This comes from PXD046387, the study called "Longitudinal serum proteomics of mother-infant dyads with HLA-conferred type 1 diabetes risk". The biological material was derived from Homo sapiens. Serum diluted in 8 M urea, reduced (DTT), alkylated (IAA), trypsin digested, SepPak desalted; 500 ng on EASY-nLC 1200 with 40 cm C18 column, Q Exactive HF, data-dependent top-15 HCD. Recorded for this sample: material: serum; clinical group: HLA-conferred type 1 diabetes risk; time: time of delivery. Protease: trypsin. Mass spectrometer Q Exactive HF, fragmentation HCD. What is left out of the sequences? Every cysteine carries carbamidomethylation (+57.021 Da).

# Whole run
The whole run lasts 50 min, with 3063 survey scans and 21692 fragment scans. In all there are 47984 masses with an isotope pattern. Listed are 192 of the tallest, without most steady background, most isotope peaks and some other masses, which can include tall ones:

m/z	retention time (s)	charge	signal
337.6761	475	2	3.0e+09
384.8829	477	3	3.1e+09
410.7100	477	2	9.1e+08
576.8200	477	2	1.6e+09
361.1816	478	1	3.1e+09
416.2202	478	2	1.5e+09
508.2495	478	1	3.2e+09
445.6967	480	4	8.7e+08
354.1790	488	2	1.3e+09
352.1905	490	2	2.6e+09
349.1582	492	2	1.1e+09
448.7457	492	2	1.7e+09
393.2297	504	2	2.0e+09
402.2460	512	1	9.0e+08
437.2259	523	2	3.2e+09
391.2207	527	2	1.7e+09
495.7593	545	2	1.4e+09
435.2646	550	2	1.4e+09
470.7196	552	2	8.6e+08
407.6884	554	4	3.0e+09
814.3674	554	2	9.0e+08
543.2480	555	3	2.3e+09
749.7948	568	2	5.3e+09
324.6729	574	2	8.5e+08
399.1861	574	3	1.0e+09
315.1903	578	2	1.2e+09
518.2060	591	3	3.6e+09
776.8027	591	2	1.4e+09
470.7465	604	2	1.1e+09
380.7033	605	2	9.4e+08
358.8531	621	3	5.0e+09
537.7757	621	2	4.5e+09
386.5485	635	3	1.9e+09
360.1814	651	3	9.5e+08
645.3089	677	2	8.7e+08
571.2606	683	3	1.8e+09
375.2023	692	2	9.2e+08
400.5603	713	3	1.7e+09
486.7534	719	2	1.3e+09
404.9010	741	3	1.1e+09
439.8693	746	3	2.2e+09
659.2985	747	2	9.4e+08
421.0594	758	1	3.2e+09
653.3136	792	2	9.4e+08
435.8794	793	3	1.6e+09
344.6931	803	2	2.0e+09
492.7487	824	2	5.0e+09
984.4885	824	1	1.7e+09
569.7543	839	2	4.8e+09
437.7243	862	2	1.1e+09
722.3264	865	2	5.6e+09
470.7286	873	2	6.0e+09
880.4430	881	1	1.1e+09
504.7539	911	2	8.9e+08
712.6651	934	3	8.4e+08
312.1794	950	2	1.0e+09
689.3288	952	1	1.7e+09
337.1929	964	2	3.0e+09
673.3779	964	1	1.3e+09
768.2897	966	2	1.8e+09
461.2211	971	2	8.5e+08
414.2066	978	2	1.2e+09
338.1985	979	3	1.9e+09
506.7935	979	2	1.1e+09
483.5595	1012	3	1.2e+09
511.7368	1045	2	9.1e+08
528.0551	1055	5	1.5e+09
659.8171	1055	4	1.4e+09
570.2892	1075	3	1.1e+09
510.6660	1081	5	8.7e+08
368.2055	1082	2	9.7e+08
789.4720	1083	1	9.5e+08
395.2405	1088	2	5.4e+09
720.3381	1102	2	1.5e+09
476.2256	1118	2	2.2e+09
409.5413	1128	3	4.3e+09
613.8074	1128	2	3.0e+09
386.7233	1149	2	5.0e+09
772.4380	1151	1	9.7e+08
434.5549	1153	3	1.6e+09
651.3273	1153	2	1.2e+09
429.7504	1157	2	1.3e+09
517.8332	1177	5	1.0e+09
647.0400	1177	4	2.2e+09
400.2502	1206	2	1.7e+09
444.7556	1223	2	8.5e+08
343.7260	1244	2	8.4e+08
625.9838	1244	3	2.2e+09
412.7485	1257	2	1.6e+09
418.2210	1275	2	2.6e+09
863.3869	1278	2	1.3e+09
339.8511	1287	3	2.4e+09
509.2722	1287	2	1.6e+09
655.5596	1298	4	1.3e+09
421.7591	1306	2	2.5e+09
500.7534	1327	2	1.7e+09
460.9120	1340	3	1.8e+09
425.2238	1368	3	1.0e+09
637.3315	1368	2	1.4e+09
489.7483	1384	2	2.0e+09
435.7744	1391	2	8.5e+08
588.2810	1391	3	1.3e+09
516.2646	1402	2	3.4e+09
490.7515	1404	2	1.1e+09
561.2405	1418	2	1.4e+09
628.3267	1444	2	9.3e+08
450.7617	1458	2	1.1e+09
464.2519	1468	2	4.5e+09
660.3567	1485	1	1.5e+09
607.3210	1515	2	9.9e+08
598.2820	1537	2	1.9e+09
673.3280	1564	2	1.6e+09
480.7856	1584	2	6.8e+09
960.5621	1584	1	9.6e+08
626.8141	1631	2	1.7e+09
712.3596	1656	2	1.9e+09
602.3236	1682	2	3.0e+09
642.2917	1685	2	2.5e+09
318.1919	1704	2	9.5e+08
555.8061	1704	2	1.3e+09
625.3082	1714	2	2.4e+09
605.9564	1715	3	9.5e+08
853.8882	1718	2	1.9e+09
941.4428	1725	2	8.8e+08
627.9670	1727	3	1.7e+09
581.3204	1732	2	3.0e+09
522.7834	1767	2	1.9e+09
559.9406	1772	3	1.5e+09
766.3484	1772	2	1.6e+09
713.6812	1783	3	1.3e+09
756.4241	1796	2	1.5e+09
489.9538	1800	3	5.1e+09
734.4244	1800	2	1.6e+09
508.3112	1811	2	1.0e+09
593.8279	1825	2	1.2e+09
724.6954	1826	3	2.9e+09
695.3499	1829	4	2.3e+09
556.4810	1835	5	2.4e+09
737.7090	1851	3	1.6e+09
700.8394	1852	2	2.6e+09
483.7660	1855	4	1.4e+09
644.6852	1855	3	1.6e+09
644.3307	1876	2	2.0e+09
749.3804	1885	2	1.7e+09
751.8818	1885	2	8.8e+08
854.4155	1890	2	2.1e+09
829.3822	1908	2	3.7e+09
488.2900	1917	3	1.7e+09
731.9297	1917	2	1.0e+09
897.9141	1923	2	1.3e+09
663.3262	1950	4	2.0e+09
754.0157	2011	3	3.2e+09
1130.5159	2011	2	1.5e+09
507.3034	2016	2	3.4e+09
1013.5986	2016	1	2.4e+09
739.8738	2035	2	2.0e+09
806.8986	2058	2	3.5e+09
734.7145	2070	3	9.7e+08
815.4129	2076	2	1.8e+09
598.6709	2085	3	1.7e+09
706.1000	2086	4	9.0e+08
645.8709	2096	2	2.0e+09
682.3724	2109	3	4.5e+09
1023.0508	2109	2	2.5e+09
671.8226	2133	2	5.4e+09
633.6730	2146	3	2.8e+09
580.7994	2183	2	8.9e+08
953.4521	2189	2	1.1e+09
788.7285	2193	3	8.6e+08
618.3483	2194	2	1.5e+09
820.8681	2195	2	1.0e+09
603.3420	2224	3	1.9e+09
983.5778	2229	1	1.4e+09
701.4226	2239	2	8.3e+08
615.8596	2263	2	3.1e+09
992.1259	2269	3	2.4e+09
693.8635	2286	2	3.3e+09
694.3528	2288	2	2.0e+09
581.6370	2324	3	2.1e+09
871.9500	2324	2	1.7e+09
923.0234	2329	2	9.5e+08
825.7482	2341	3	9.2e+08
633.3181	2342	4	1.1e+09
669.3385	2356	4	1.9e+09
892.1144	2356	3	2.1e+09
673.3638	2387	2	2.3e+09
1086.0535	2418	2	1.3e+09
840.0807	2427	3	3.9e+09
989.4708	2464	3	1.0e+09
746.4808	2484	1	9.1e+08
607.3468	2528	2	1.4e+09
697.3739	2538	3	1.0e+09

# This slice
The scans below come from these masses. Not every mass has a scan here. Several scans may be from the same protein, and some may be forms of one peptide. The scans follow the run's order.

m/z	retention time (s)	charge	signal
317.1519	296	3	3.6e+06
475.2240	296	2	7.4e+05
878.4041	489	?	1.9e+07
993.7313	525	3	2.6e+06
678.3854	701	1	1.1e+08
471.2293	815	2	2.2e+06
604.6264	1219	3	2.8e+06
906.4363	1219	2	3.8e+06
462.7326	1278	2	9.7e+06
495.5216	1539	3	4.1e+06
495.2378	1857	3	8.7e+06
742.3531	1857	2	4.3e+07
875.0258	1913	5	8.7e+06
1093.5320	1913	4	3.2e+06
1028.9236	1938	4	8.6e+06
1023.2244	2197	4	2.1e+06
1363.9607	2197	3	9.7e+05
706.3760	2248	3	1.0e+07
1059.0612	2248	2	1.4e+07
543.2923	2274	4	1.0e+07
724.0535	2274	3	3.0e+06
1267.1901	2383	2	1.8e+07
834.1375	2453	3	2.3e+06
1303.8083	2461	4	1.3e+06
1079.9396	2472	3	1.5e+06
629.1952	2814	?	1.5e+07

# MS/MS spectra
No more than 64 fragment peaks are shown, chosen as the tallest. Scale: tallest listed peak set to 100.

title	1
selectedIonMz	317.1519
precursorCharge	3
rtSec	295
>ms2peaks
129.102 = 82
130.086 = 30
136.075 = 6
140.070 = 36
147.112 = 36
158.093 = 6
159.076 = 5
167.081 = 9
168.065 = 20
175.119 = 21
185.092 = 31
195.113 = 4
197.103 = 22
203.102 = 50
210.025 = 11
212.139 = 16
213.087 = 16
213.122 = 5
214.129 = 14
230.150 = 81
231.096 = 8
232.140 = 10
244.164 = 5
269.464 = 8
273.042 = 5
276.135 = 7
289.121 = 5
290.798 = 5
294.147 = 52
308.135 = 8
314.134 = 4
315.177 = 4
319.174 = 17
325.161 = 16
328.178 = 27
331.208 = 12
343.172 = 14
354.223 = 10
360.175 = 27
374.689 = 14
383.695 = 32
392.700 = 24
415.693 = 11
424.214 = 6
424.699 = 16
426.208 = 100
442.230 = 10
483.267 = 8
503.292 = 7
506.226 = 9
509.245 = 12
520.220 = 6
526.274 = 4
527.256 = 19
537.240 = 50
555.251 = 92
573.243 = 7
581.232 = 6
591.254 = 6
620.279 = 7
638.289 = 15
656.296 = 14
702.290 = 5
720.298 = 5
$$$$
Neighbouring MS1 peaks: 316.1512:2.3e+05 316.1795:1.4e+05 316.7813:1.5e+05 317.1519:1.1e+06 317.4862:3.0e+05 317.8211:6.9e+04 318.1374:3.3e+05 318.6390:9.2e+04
Explained peaks: y1-H2O (129.102); y1-NH3 (130.086); y1 (147.112); a2 (203.102); b2-H2O (213.087); y2-CH4SO (230.150); b2 (231.096); y2-H2O (276.135); y2 (294.147); int(EGR-H2O) (325.161); y6-CH4SO²⁺ (328.178); int(EGR) (343.172); y6²⁺ (360.175); y7-CH4SO²⁺ (392.700); y7-H2O²⁺ (415.693); y7²⁺ (424.699); b4-H2O (426.208); y4-CH4SO (442.230); y4 (506.226); b6-H2O (638.289); b6 (656.296)
Call: TEGRPDM[Oxidation]K, 0.99

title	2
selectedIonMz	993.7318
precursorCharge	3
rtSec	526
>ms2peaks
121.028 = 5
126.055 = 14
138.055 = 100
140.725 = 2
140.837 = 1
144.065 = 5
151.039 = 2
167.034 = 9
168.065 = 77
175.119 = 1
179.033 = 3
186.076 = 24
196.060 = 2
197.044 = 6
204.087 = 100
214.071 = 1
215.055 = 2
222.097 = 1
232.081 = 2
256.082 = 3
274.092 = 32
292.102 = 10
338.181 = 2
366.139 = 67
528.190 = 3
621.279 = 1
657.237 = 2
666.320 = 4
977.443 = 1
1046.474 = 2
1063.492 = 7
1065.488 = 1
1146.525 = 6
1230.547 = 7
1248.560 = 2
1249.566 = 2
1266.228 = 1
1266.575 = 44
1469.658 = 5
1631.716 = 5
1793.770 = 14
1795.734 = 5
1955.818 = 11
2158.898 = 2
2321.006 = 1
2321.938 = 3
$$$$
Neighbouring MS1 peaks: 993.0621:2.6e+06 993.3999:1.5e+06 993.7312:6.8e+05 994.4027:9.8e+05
Explained peaks: HexNAc fragment oxonium (138.055); HexNAc fragment oxonium (144.065); HexNAc-2H2O oxonium (168.065); y1 (175.119); HexNAc-H2O oxonium (186.076); HexNAc oxonium (204.087); NeuAc-H2O oxonium (274.092); NeuAc oxonium (292.102); HexHexNAc oxonium (366.139); Hex2HexNAc oxonium (528.190); y5 (621.279); HexHexNAcNeuAc oxonium (657.237); Y0 (1063.492); Y1 (1266.575); Y2 (1469.658); Y3 (1631.716); Y4 (1793.770); Y5 (1955.818)
Call: N[Glycan:HexNAc4Hex5NeuAc1]GTAVCATNR via the M+2 peak, 0.90

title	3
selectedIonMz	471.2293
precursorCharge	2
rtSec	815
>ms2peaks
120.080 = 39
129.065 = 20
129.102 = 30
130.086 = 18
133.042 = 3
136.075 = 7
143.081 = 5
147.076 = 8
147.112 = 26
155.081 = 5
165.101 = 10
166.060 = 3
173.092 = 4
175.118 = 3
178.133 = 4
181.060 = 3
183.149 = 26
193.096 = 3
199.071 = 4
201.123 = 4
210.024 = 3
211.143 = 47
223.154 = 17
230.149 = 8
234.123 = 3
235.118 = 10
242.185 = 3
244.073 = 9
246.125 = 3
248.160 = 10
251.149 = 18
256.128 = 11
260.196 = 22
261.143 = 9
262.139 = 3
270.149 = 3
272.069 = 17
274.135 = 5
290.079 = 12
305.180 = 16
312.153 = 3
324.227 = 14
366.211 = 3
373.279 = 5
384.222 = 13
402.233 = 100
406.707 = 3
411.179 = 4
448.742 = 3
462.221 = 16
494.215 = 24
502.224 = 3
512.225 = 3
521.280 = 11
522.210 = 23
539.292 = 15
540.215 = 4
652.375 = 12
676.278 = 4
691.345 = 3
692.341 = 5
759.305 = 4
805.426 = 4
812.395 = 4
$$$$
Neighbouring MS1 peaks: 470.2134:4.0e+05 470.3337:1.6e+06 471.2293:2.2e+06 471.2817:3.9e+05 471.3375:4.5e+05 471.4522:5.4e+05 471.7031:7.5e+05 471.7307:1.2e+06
Explained peaks: y1-H2O (129.102); y1-NH3 (130.086); immonium C(cam) (133.042); y1 (147.112); int(PG) (155.081); int(LH-CO) (223.154); y2-H2O (230.149); int(HP) (235.118); y2 (248.160); int(LH) (251.149); int(PGT) (256.128); y5-H2O²⁺ (261.143); y5²⁺ (270.149); b2-H2O (272.069); b2 (290.079); y3 (305.180); y4-H2O (384.222); y4 (402.233); y7²⁺ (406.707); int(CLH) (411.179); p-H2O²⁺ (462.221); a4 (512.225); y5-H2O (521.280); b4-H2O (522.210); y5 (539.292); b4 (540.215); y6 (652.375); b6-H2O (676.278)
Call: ECLHPGTK, 0.99

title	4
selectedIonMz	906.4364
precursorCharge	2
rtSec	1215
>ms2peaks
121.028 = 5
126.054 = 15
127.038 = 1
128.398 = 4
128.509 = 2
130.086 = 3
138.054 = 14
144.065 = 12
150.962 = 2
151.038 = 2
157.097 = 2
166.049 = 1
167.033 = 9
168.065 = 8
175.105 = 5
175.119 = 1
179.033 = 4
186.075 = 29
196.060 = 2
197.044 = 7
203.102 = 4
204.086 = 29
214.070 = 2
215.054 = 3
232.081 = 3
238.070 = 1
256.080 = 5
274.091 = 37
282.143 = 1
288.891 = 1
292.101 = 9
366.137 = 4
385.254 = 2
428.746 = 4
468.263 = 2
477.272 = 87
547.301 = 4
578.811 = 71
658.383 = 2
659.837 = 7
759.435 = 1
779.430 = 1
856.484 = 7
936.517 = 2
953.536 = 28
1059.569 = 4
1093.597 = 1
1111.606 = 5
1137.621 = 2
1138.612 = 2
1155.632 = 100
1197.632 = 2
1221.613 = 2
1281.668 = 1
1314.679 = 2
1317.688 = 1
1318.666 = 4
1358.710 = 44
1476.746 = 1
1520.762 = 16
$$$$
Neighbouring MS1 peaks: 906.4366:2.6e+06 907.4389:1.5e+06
Explained peaks: HexNAc fragment oxonium (138.054); HexNAc fragment oxonium (144.065); HexNAc-2H2O oxonium (168.065); a2 (175.105); y1 (175.119); HexNAc-H2O oxonium (186.075); b2 (203.102); HexNAc oxonium (204.086); NeuAc-H2O oxonium (274.091); b3-H2O (282.143); NeuAc oxonium (292.101); HexHexNAc oxonium (366.137); y3 (385.254); y8²⁺ (428.746); y9-H2O²⁺ (468.263); y9²⁺ (477.272); y6 (658.383); y7 (759.435); y8 (856.484); y9-NH3 (936.517); y9 (953.536); Y0 (1155.632); Y1 (1358.710)
Call: TTPPTTATPIR with O-linked sugar of composition HexNAc1Hex1NeuAc1 (+656.228 Da) (unlocalised), 0.90

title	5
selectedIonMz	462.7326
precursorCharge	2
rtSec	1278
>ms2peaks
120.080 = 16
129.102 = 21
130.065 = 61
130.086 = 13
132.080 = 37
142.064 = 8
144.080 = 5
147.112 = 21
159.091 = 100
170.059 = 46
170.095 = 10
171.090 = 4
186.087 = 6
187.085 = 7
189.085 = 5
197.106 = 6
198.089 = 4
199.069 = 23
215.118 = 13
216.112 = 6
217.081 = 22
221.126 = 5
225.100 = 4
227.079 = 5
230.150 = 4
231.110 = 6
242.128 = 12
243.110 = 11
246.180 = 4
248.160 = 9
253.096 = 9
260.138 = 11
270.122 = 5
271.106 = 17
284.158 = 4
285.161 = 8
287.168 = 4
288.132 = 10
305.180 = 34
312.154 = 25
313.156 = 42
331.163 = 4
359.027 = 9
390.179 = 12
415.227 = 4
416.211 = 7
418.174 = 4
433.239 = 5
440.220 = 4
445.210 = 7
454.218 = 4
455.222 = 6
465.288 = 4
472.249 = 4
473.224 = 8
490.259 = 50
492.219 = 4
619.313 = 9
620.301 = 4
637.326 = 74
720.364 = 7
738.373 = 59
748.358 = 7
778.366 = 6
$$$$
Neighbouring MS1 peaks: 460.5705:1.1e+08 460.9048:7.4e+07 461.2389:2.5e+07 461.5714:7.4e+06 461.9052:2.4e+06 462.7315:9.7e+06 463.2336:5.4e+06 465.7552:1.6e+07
Explained peaks: immonium F (120.080); y1-H2O (129.102); y1-NH3 (130.086); y1 (147.112); immonium W (159.091); int(GQ) (186.087); y2-H2O (230.150); y2 (248.160); a2 (260.138); b2-H2O (270.122); y3-H2O (287.168); b2 (288.132); y3 (305.180); y4-H2O (415.227); y4-NH3 (416.211); y4 (433.239); p-NH3²⁺ (454.218); y5-H2O (472.249); y5 (490.259); b4 (492.219); y6-H2O (619.313); y6-NH3 (620.301); y6 (637.326); y7-H2O (720.364); y7 (738.373)
Call: WTFGQGTK, 0.99

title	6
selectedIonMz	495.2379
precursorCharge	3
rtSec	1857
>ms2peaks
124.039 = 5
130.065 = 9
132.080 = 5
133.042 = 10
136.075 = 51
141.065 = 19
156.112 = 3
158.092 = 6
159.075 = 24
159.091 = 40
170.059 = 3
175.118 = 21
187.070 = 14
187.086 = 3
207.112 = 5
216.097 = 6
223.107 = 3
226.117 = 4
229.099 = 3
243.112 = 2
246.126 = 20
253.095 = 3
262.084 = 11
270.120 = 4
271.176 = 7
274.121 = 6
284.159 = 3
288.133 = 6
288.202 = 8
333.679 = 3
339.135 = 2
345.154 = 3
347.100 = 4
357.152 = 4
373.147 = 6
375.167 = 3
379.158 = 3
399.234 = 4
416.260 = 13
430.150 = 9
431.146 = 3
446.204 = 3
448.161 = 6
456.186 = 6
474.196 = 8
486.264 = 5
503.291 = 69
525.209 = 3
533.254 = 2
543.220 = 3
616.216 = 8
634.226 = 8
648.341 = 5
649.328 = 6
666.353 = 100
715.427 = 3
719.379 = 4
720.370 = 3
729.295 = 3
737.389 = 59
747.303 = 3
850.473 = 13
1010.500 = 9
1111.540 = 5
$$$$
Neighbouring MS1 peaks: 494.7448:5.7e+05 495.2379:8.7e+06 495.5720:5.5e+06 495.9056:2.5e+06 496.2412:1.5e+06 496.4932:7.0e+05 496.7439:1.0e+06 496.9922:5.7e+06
Explained peaks: immonium C(cam) (133.042); immonium Y (136.075); y1-NH3 (158.092); a2 (159.075); immonium W (159.091); y1 (175.118); b2 (187.070); int(SQ) (216.097); int(CI-CO) (246.126); int(TC) (262.084); int(WT-H2O) (270.120); y2-NH3 (271.176); int(CI) (274.121); int(WT) (288.133); y2 (288.202); y5²⁺ (333.679); a3 (345.154); b3 (373.147); int(TCI) (375.167); int(YSQ) (379.158); y3-NH3 (399.234); y3 (416.260); int(WTC-H2O) (430.150); a4 (446.204); int(WTC) (448.161); b4-H2O (456.186); b4 (474.196); y4-NH3 (486.264); y4 (503.291); b5-H2O (616.216); b5 (634.226); y5-H2O (648.341); y5 (666.353); y6-H2O (719.379); y6-NH3 (720.370); b6-H2O (729.295); y6 (737.389); b6 (747.303); y7 (850.473); y8 (1010.500); y9 (1111.540)
Call: GEWTCIAYSQLR, 0.99

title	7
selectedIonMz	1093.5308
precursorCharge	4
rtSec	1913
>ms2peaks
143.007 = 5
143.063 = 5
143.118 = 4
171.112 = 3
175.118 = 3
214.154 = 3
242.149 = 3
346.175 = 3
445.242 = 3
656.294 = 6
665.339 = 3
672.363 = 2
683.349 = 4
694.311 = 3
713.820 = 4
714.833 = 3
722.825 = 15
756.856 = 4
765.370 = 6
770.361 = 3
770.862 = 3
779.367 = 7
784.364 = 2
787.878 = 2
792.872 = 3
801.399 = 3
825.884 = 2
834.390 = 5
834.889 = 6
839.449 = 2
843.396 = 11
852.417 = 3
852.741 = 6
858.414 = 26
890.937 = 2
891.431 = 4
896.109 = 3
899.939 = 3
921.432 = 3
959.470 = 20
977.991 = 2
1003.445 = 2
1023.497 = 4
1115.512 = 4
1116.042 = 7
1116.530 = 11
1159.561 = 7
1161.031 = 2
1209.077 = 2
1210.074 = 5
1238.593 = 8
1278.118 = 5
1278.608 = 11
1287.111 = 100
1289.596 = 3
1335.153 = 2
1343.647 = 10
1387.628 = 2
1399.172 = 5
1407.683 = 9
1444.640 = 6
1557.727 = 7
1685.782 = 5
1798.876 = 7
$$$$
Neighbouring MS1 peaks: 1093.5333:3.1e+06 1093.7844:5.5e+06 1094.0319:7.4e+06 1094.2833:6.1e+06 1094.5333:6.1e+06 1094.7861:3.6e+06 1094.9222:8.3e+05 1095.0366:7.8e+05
Explained peaks: a2 (171.112); y1 (175.118); int(IQ-CO) (214.154); int(IQ) (242.149); b3 (346.175); b4 (445.242); b6-H2O (665.339); y5 (672.363); b6 (683.349); b13²⁺ (694.311); b14-H2O²⁺ (713.820); b14²⁺ (722.825); b15-H2O²⁺ (770.361); b15-NH3²⁺ (770.862); b15²⁺ (779.367); y6 (801.399); b16-H2O²⁺ (834.390); b16-NH3²⁺ (834.889); b16²⁺ (843.396); y23³⁺ (858.414); b17-H2O²⁺ (890.937); b17-NH3²⁺ (891.431); y24³⁺ (896.109); b17²⁺ (899.939); y16²⁺ (959.470); y17²⁺ (1023.497); b10 (1115.512); y19²⁺ (1116.042); y20²⁺ (1159.561); y21²⁺ (1210.074); y22²⁺ (1238.593); y23-H2O²⁺ (1278.118); y23-NH3²⁺ (1278.608); y23²⁺ (1287.111); y24-NH3²⁺ (1335.153); y24²⁺ (1343.647); b13 (1387.628); y25-NH3²⁺ (1399.172); y25²⁺ (1407.683); b14 (1444.640); b15 (1557.727); b16 (1685.782); b17 (1798.876)
Call: TPFVTHPGYDTGNGIQLPGTSGQQPSVGQQMIFEEHGFRR, 0.90

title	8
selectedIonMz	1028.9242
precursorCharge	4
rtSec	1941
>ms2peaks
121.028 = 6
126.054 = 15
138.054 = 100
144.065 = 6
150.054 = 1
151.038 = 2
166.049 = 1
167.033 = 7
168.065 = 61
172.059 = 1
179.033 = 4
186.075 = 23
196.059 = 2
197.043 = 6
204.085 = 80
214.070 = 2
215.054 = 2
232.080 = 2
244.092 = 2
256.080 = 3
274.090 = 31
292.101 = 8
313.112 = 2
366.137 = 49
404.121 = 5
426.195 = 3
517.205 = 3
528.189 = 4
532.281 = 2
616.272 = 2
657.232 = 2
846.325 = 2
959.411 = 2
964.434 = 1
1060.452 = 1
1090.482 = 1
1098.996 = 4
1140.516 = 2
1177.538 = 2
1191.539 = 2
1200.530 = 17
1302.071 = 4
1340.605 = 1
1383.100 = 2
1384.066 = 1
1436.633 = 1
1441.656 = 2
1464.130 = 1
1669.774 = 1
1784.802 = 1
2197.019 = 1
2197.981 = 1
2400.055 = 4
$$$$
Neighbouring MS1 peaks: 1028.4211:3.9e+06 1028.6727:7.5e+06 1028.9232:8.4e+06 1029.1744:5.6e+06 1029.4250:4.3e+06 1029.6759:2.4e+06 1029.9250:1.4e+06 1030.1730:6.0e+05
Explained peaks: HexNAc fragment oxonium (138.054); HexNAc fragment oxonium (144.065); HexNAc-2H2O oxonium (168.065); HexNAc-H2O oxonium (186.075); HexNAc oxonium (204.085); b2 (244.092); NeuAc-H2O oxonium (274.090); NeuAc oxonium (292.101); HexHexNAc oxonium (366.137); b3 (404.121); b4 (517.205); Hex2HexNAc oxonium (528.189); y4 (532.281); b5 (616.272); HexHexNAcNeuAc oxonium (657.232); b7 (846.325); b8 (959.411); b9 (1060.452); Y0²⁺ (1098.996); Y1²⁺ (1200.530); Y2²⁺ (1302.071); Y3²⁺ (1383.100); b12 (1436.633); Y4²⁺ (1464.130); Y1 (2400.055)
Call: DQCIVDDITYNVN[Glycan:HexNAc4Hex5NeuAc1]DTFHK via the M+2 peak, 0.90

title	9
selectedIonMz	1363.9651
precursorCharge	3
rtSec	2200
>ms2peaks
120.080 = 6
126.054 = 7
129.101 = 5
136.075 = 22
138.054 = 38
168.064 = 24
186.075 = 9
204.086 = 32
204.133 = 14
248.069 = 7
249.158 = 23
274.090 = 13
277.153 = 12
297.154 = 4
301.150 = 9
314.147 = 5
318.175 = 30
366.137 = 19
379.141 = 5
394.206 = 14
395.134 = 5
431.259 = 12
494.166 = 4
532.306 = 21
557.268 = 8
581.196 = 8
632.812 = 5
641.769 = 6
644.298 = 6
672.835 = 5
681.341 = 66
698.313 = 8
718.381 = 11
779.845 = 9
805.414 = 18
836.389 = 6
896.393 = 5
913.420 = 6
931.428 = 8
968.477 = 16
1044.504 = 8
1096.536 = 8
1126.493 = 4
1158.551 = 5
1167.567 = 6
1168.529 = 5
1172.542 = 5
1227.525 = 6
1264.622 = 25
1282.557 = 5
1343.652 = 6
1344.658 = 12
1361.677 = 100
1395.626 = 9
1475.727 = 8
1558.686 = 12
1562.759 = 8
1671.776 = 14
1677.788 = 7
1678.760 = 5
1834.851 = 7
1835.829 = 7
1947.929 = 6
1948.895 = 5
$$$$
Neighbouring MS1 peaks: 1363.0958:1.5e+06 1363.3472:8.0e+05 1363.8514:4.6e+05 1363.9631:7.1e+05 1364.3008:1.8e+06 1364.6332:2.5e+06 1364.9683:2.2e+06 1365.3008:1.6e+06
Explained peaks: immonium F (120.080); y1-H2O (129.101); immonium Y (136.075); y2 (204.133); int(SC) (248.069); a2 (249.158); b2 (277.153); int(PAQ) (297.154); y3-NH3 (301.150); y3 (318.175); int(CFA) (379.141); y7-H2O²⁺ (394.206); int(SCF) (395.134); y4 (431.259); int(CFAD) (494.166); y5 (532.306); int(PPAQY) (557.268); y11²⁺ (632.812); int(PPAQYS) (644.298); y12-NH3²⁺ (672.835); y12²⁺ (681.341); y6 (718.381); b13²⁺ (779.845); y7 (805.414); b14²⁺ (836.389); y8 (968.477); y9 (1096.536); y10 (1167.567); b9 (1172.542); y11 (1264.622); y12-H2O (1343.652); y12-NH3 (1344.658); y12 (1361.677); y13 (1475.727); b13 (1558.686); y14 (1562.759); b14 (1671.776); y15 (1677.788); b15 (1834.851); b16 (1947.929)
Call: IYPSFTYYHSGQNLYLSCFADSNPPAQYSWTINGK, 0.99

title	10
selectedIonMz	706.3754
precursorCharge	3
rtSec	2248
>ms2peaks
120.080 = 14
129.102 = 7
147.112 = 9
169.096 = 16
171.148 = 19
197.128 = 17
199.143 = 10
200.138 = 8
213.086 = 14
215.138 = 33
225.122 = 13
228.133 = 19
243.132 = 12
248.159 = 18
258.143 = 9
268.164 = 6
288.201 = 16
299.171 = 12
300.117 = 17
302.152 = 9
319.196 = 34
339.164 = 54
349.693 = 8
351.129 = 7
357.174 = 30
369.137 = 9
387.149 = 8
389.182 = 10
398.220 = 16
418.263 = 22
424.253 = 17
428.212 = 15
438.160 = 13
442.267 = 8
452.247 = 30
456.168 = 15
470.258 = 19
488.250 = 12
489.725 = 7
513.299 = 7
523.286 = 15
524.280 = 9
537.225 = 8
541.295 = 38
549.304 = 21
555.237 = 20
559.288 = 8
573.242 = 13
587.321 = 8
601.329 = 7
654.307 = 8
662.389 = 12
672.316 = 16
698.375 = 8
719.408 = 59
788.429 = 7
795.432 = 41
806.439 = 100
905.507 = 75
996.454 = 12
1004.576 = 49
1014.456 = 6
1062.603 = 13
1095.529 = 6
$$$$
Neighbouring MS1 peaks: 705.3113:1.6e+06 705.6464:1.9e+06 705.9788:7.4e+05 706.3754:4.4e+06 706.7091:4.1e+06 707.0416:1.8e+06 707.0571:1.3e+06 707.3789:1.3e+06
Explained peaks: y1-H2O (129.102); y1 (147.112); int(AP) (169.096); int(VV-CO) (171.148); int(VV) (199.143); int(IN-CO) (200.138); int(PD) (213.086); a2 (215.138); b2-H2O (225.122); int(IN) (228.133); b2 (243.132); y2 (248.159); int(SGL) (258.143); int(NLA) (299.171); int(PDS) (300.117); int(GLM) (302.152); y3 (319.196); b3-H2O (339.164); b3 (357.174); int(PDSS) (387.149); int(SGLM) (389.182); y4 (418.263); b4-H2O (452.247); b4 (470.258); a5 (513.299); b5-H2O (523.286); b5 (541.295); y5 (549.304); y6 (662.389); y7 (719.408); y8-H2O (788.429); y8 (806.439); y9 (905.507); b10-H2O (996.454); y10 (1004.576); b11-H2O (1095.529)
Call: EINLAPDSSSVVVSGLMVATK, 0.99

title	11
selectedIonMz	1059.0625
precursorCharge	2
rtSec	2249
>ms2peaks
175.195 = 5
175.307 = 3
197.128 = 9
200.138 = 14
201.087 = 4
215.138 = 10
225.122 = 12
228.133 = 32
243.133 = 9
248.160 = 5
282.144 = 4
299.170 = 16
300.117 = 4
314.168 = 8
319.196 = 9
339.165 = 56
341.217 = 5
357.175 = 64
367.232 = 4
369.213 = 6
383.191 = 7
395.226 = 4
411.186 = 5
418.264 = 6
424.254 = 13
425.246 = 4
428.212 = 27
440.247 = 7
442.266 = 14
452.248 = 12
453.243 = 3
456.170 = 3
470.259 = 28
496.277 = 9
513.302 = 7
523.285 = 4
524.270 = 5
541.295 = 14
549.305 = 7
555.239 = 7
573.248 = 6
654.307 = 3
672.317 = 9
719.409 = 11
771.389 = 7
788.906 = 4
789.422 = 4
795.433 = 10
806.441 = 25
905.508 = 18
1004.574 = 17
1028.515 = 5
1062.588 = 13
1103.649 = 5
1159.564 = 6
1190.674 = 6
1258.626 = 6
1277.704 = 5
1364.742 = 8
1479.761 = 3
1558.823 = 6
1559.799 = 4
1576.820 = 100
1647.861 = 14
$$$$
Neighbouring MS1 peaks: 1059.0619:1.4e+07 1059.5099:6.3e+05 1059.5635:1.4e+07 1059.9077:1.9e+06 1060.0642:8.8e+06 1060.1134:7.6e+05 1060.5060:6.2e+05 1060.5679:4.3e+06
Same neutral mass as scan 10, in a different charge state and at about the same time. Shared peaks include that scan's y2, y3, y4, y5, y7, y8, y9 and y10.
Explained peaks: int(IN-CO) (200.138); a2 (215.138); b2-H2O (225.122); int(IN) (228.133); b2 (243.133); y2 (248.160); int(NLA) (299.170); int(PDS) (300.117); y3 (319.196); b3-H2O (339.165); int(INL) (341.217); b3 (357.175); y4 (418.264); a4 (442.266); b4-H2O (452.248); b4 (470.259); a5 (513.302); b5-H2O (523.285); b5-NH3 (524.270); b5 (541.295); y5 (549.305); int(PDSSSV) (573.248); y7 (719.409); y16²⁺ (788.906); y8-NH3 (789.422); y8 (806.441); y9 (905.508); y10 (1004.574); y11 (1103.649); y12 (1190.674); y13 (1277.704); y14 (1364.742); y15 (1479.761); y16-H2O (1558.823); y16-NH3 (1559.799); y16 (1576.820); y17 (1647.861)
Call: EINLAPDSSSVVVSGLMVATK, 0.99

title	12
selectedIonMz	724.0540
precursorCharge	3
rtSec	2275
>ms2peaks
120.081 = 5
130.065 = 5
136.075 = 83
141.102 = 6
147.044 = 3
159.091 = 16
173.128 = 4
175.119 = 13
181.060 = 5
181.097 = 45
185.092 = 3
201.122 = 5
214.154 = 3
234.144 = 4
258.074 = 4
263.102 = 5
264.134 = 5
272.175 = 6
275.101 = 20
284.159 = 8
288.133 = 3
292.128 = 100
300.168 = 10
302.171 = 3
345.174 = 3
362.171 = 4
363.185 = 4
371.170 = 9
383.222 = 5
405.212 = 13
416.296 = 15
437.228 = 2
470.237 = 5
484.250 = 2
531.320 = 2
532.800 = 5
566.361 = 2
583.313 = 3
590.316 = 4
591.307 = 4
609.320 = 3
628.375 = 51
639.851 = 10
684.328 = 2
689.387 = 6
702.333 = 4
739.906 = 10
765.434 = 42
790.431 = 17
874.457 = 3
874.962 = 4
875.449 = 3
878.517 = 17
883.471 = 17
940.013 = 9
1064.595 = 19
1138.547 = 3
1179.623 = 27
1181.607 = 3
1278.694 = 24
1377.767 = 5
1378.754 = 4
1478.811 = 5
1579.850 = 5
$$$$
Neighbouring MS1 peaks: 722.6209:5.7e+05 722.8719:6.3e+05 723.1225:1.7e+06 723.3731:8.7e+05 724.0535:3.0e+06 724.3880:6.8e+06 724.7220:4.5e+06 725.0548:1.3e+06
Explained peaks: immonium Y (136.075); immonium W (159.091); int(TV-CO) (173.128); y1 (175.119); int(TV) (201.122); a2 (264.134); int(IW-CO) (272.175); b2-NH3 (275.101); int(TTV-H2O) (284.159); int(WT) (288.133); b2 (292.128); int(IW) (300.168); int(TTV) (302.171); y6²⁺ (383.222); b3 (405.212); y3 (416.296); int(WIH) (437.228); y4 (531.320); y8²⁺ (532.800); y9²⁺ (590.316); y5 (628.375); y10²⁺ (639.851); y11²⁺ (689.387); y12²⁺ (739.906); y6 (765.434); y13²⁺ (790.431); y14-NH3²⁺ (874.962); y7 (878.517); y14²⁺ (883.471); y15²⁺ (940.013); y8 (1064.595); y9 (1179.623); y10 (1278.694); y11 (1377.767); y12 (1478.811); y13 (1579.850)
Call: YQIWTTVVDWIHPDLKR, 0.99

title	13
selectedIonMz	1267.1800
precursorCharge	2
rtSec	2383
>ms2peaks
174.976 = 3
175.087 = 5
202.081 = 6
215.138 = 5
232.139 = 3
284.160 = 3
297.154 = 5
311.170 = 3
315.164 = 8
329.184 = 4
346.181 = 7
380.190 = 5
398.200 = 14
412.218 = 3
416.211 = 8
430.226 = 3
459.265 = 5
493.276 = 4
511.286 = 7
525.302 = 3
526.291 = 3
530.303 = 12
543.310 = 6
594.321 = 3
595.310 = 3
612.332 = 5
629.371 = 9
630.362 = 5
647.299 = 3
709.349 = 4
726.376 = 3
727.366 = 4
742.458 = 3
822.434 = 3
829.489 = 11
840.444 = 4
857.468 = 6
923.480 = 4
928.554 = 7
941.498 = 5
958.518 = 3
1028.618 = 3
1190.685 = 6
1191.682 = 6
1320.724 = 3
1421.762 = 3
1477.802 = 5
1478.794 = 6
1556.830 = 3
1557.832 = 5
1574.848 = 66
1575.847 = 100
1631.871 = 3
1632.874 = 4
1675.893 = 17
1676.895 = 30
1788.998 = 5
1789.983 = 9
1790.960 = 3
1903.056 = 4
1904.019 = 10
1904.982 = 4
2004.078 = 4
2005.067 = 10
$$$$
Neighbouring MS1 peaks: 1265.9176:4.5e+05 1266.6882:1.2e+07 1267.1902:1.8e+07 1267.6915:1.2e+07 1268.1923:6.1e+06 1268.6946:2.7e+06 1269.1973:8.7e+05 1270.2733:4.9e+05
Explained peaks: no ion series assigned
Call: no reliable match

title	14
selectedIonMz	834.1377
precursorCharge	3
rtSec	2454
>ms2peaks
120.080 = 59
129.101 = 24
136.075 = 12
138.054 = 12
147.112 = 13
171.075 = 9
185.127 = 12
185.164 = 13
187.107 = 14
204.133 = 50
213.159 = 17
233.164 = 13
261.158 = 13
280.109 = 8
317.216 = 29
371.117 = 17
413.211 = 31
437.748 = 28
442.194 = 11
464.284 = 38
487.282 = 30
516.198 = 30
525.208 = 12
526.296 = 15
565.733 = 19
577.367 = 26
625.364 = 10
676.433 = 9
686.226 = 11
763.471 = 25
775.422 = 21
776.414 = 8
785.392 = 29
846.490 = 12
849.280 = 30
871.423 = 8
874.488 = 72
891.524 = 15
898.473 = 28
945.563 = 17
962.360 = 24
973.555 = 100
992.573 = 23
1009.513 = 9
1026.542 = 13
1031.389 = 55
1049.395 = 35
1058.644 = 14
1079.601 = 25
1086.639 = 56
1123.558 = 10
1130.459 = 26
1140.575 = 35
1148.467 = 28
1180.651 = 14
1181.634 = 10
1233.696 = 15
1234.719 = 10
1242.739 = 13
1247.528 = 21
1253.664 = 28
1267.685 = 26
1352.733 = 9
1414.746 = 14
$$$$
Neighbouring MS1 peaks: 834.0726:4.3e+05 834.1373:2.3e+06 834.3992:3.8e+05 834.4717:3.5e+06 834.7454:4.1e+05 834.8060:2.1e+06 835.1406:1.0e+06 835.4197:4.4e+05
Explained peaks: immonium F (120.080); y1-H2O (129.101); y1 (147.112); int(LV-CO) (185.164); y2-NH3 (187.107); y2 (204.133); int(LV) (213.159); int(FL-CO) (233.164); int(FL) (261.158); y3 (317.216); b7²⁺ (437.748); y4 (464.284); b8²⁺ (487.282); y5 (577.367); y6 (676.433); y7 (763.471); b6 (775.422); a7 (846.490); b7 (874.488); y8 (891.524); a8 (945.563); b8 (973.555); y9 (992.573); a9 (1058.644); y10 (1079.601); b9 (1086.639); y11 (1180.651); b10 (1233.696); y12 (1267.685); y13 (1414.746)
Call: FNRPFLVVIFSTSTQSVLFLGK, 0.99

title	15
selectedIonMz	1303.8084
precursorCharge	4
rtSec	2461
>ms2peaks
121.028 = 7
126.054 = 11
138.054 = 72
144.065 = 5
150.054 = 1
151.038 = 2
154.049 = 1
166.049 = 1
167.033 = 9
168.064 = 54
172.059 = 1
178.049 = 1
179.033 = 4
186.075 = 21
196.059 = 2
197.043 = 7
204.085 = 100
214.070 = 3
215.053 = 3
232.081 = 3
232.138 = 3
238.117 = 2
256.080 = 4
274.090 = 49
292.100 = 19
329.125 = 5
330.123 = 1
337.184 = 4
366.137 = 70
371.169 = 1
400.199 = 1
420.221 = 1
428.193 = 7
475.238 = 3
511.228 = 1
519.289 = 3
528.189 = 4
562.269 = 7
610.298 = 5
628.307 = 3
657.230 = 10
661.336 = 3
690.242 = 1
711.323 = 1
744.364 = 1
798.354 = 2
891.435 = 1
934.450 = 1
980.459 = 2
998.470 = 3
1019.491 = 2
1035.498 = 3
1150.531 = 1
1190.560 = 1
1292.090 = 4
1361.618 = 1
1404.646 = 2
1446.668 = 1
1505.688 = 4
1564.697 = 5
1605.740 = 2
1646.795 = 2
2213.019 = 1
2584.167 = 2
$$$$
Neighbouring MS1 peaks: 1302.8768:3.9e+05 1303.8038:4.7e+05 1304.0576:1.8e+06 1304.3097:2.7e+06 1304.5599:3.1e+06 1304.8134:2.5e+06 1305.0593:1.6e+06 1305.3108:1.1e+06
Explained peaks: no ion series assigned
Call: unassigned

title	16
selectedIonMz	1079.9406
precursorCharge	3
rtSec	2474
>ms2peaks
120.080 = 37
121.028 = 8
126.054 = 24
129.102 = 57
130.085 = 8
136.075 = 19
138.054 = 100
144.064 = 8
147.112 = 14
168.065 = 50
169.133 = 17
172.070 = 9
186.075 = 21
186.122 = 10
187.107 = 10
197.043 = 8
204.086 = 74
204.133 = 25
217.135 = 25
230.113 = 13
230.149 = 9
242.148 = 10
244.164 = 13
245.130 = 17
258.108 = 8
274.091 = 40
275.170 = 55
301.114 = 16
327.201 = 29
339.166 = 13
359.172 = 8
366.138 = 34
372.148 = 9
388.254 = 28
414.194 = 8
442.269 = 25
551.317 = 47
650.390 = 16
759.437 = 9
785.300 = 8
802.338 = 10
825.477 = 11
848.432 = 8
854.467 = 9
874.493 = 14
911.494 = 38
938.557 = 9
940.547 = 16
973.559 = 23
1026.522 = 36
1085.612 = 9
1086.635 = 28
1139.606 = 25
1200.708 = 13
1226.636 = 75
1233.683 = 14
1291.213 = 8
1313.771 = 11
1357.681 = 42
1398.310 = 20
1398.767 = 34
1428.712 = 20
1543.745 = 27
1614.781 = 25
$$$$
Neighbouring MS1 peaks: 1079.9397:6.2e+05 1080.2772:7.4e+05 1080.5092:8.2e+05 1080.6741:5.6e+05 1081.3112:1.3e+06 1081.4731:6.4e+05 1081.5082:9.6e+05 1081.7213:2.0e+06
Explained peaks: immonium F (120.080); y2 (244.164); y3-H2O (327.201); y4 (442.269); b7 (874.493); y9 (940.547); b8 (973.559); b9 (1086.635); y11 (1200.708); b23²⁺ (1291.213); y12 (1313.771)
Call: FNRPFLVVIFSTSTQSVLFLGKVVDPTKP via the M+1 peak, 0.85

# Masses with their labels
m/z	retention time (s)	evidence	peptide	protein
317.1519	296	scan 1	TEGRPDM[Oxidation]K	APOM
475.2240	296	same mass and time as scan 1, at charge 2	TEGRPDM[Oxidation]K	APOM
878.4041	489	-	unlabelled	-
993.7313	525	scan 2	N[Glycan:HexNAc4Hex5NeuAc1]GTAVCATNR via the M+2 peak	CFI
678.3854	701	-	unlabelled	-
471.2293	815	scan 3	ECLHPGTK	CFI
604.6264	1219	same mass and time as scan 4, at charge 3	TTPPTTATPIR with O-linked sugar of composition HexNAc1Hex1NeuAc1 (+656.228 Da); the site is not settled	FN1
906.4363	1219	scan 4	TTPPTTATPIR with O-linked sugar of composition HexNAc1Hex1NeuAc1 (+656.228 Da); the site is not settled	FN1
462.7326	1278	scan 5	WTFGQGTK	IGKJ1
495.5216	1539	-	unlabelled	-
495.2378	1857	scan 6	GEWTCIAYSQLR	FN1
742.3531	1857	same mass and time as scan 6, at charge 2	GEWTCIAYSQLR	FN1
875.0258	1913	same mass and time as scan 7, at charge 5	TPFVTHPGYDTGNGIQLPGTSGQQPSVGQQMIFEEHGFRR	FN1
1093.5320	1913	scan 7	TPFVTHPGYDTGNGIQLPGTSGQQPSVGQQMIFEEHGFRR	FN1
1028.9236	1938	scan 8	DQCIVDDITYNVN[Glycan:HexNAc4Hex5NeuAc1]DTFHK via the M+2 peak	FN1
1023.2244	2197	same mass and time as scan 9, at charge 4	IYPSFTYYHSGQNLYLSCFADSNPPAQYSWTINGK	PSG7
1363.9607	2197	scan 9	IYPSFTYYHSGQNLYLSCFADSNPPAQYSWTINGK	PSG7
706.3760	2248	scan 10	EINLAPDSSSVVVSGLMVATK	FN1
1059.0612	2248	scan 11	EINLAPDSSSVVVSGLMVATK	FN1
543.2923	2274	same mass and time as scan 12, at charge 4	YQIWTTVVDWIHPDLKR	CFI
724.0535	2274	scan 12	YQIWTTVVDWIHPDLKR	CFI
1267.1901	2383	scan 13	unlabelled	-
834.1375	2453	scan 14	FNRPFLVVIFSTSTQSVLFLGK	SERPINA4
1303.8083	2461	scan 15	unlabelled	-
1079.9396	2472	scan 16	FNRPFLVVIFSTSTQSVLFLGKVVDPTKP via the M+1 peak	SERPINA4
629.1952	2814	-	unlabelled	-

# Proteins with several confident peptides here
- Scans 2, 3 and 12: 3 peptides of Complement factor I (CFI, P05156). These scans cover residues 70-79, 92-99 and 390-406 of its 583 residues.
- Scans 4, 6, 7, 8, 10 and 11: 5 peptides of Fibronectin (FN1, P02751). These scans cover residues 504-533, 1858-1878 and 2111-2161 of its 2477 residues.
- Scans 14 and 16: 2 peptides of Kallistatin (SERPINA4, P29622). These scans cover residues 399-427 of its 427 residues.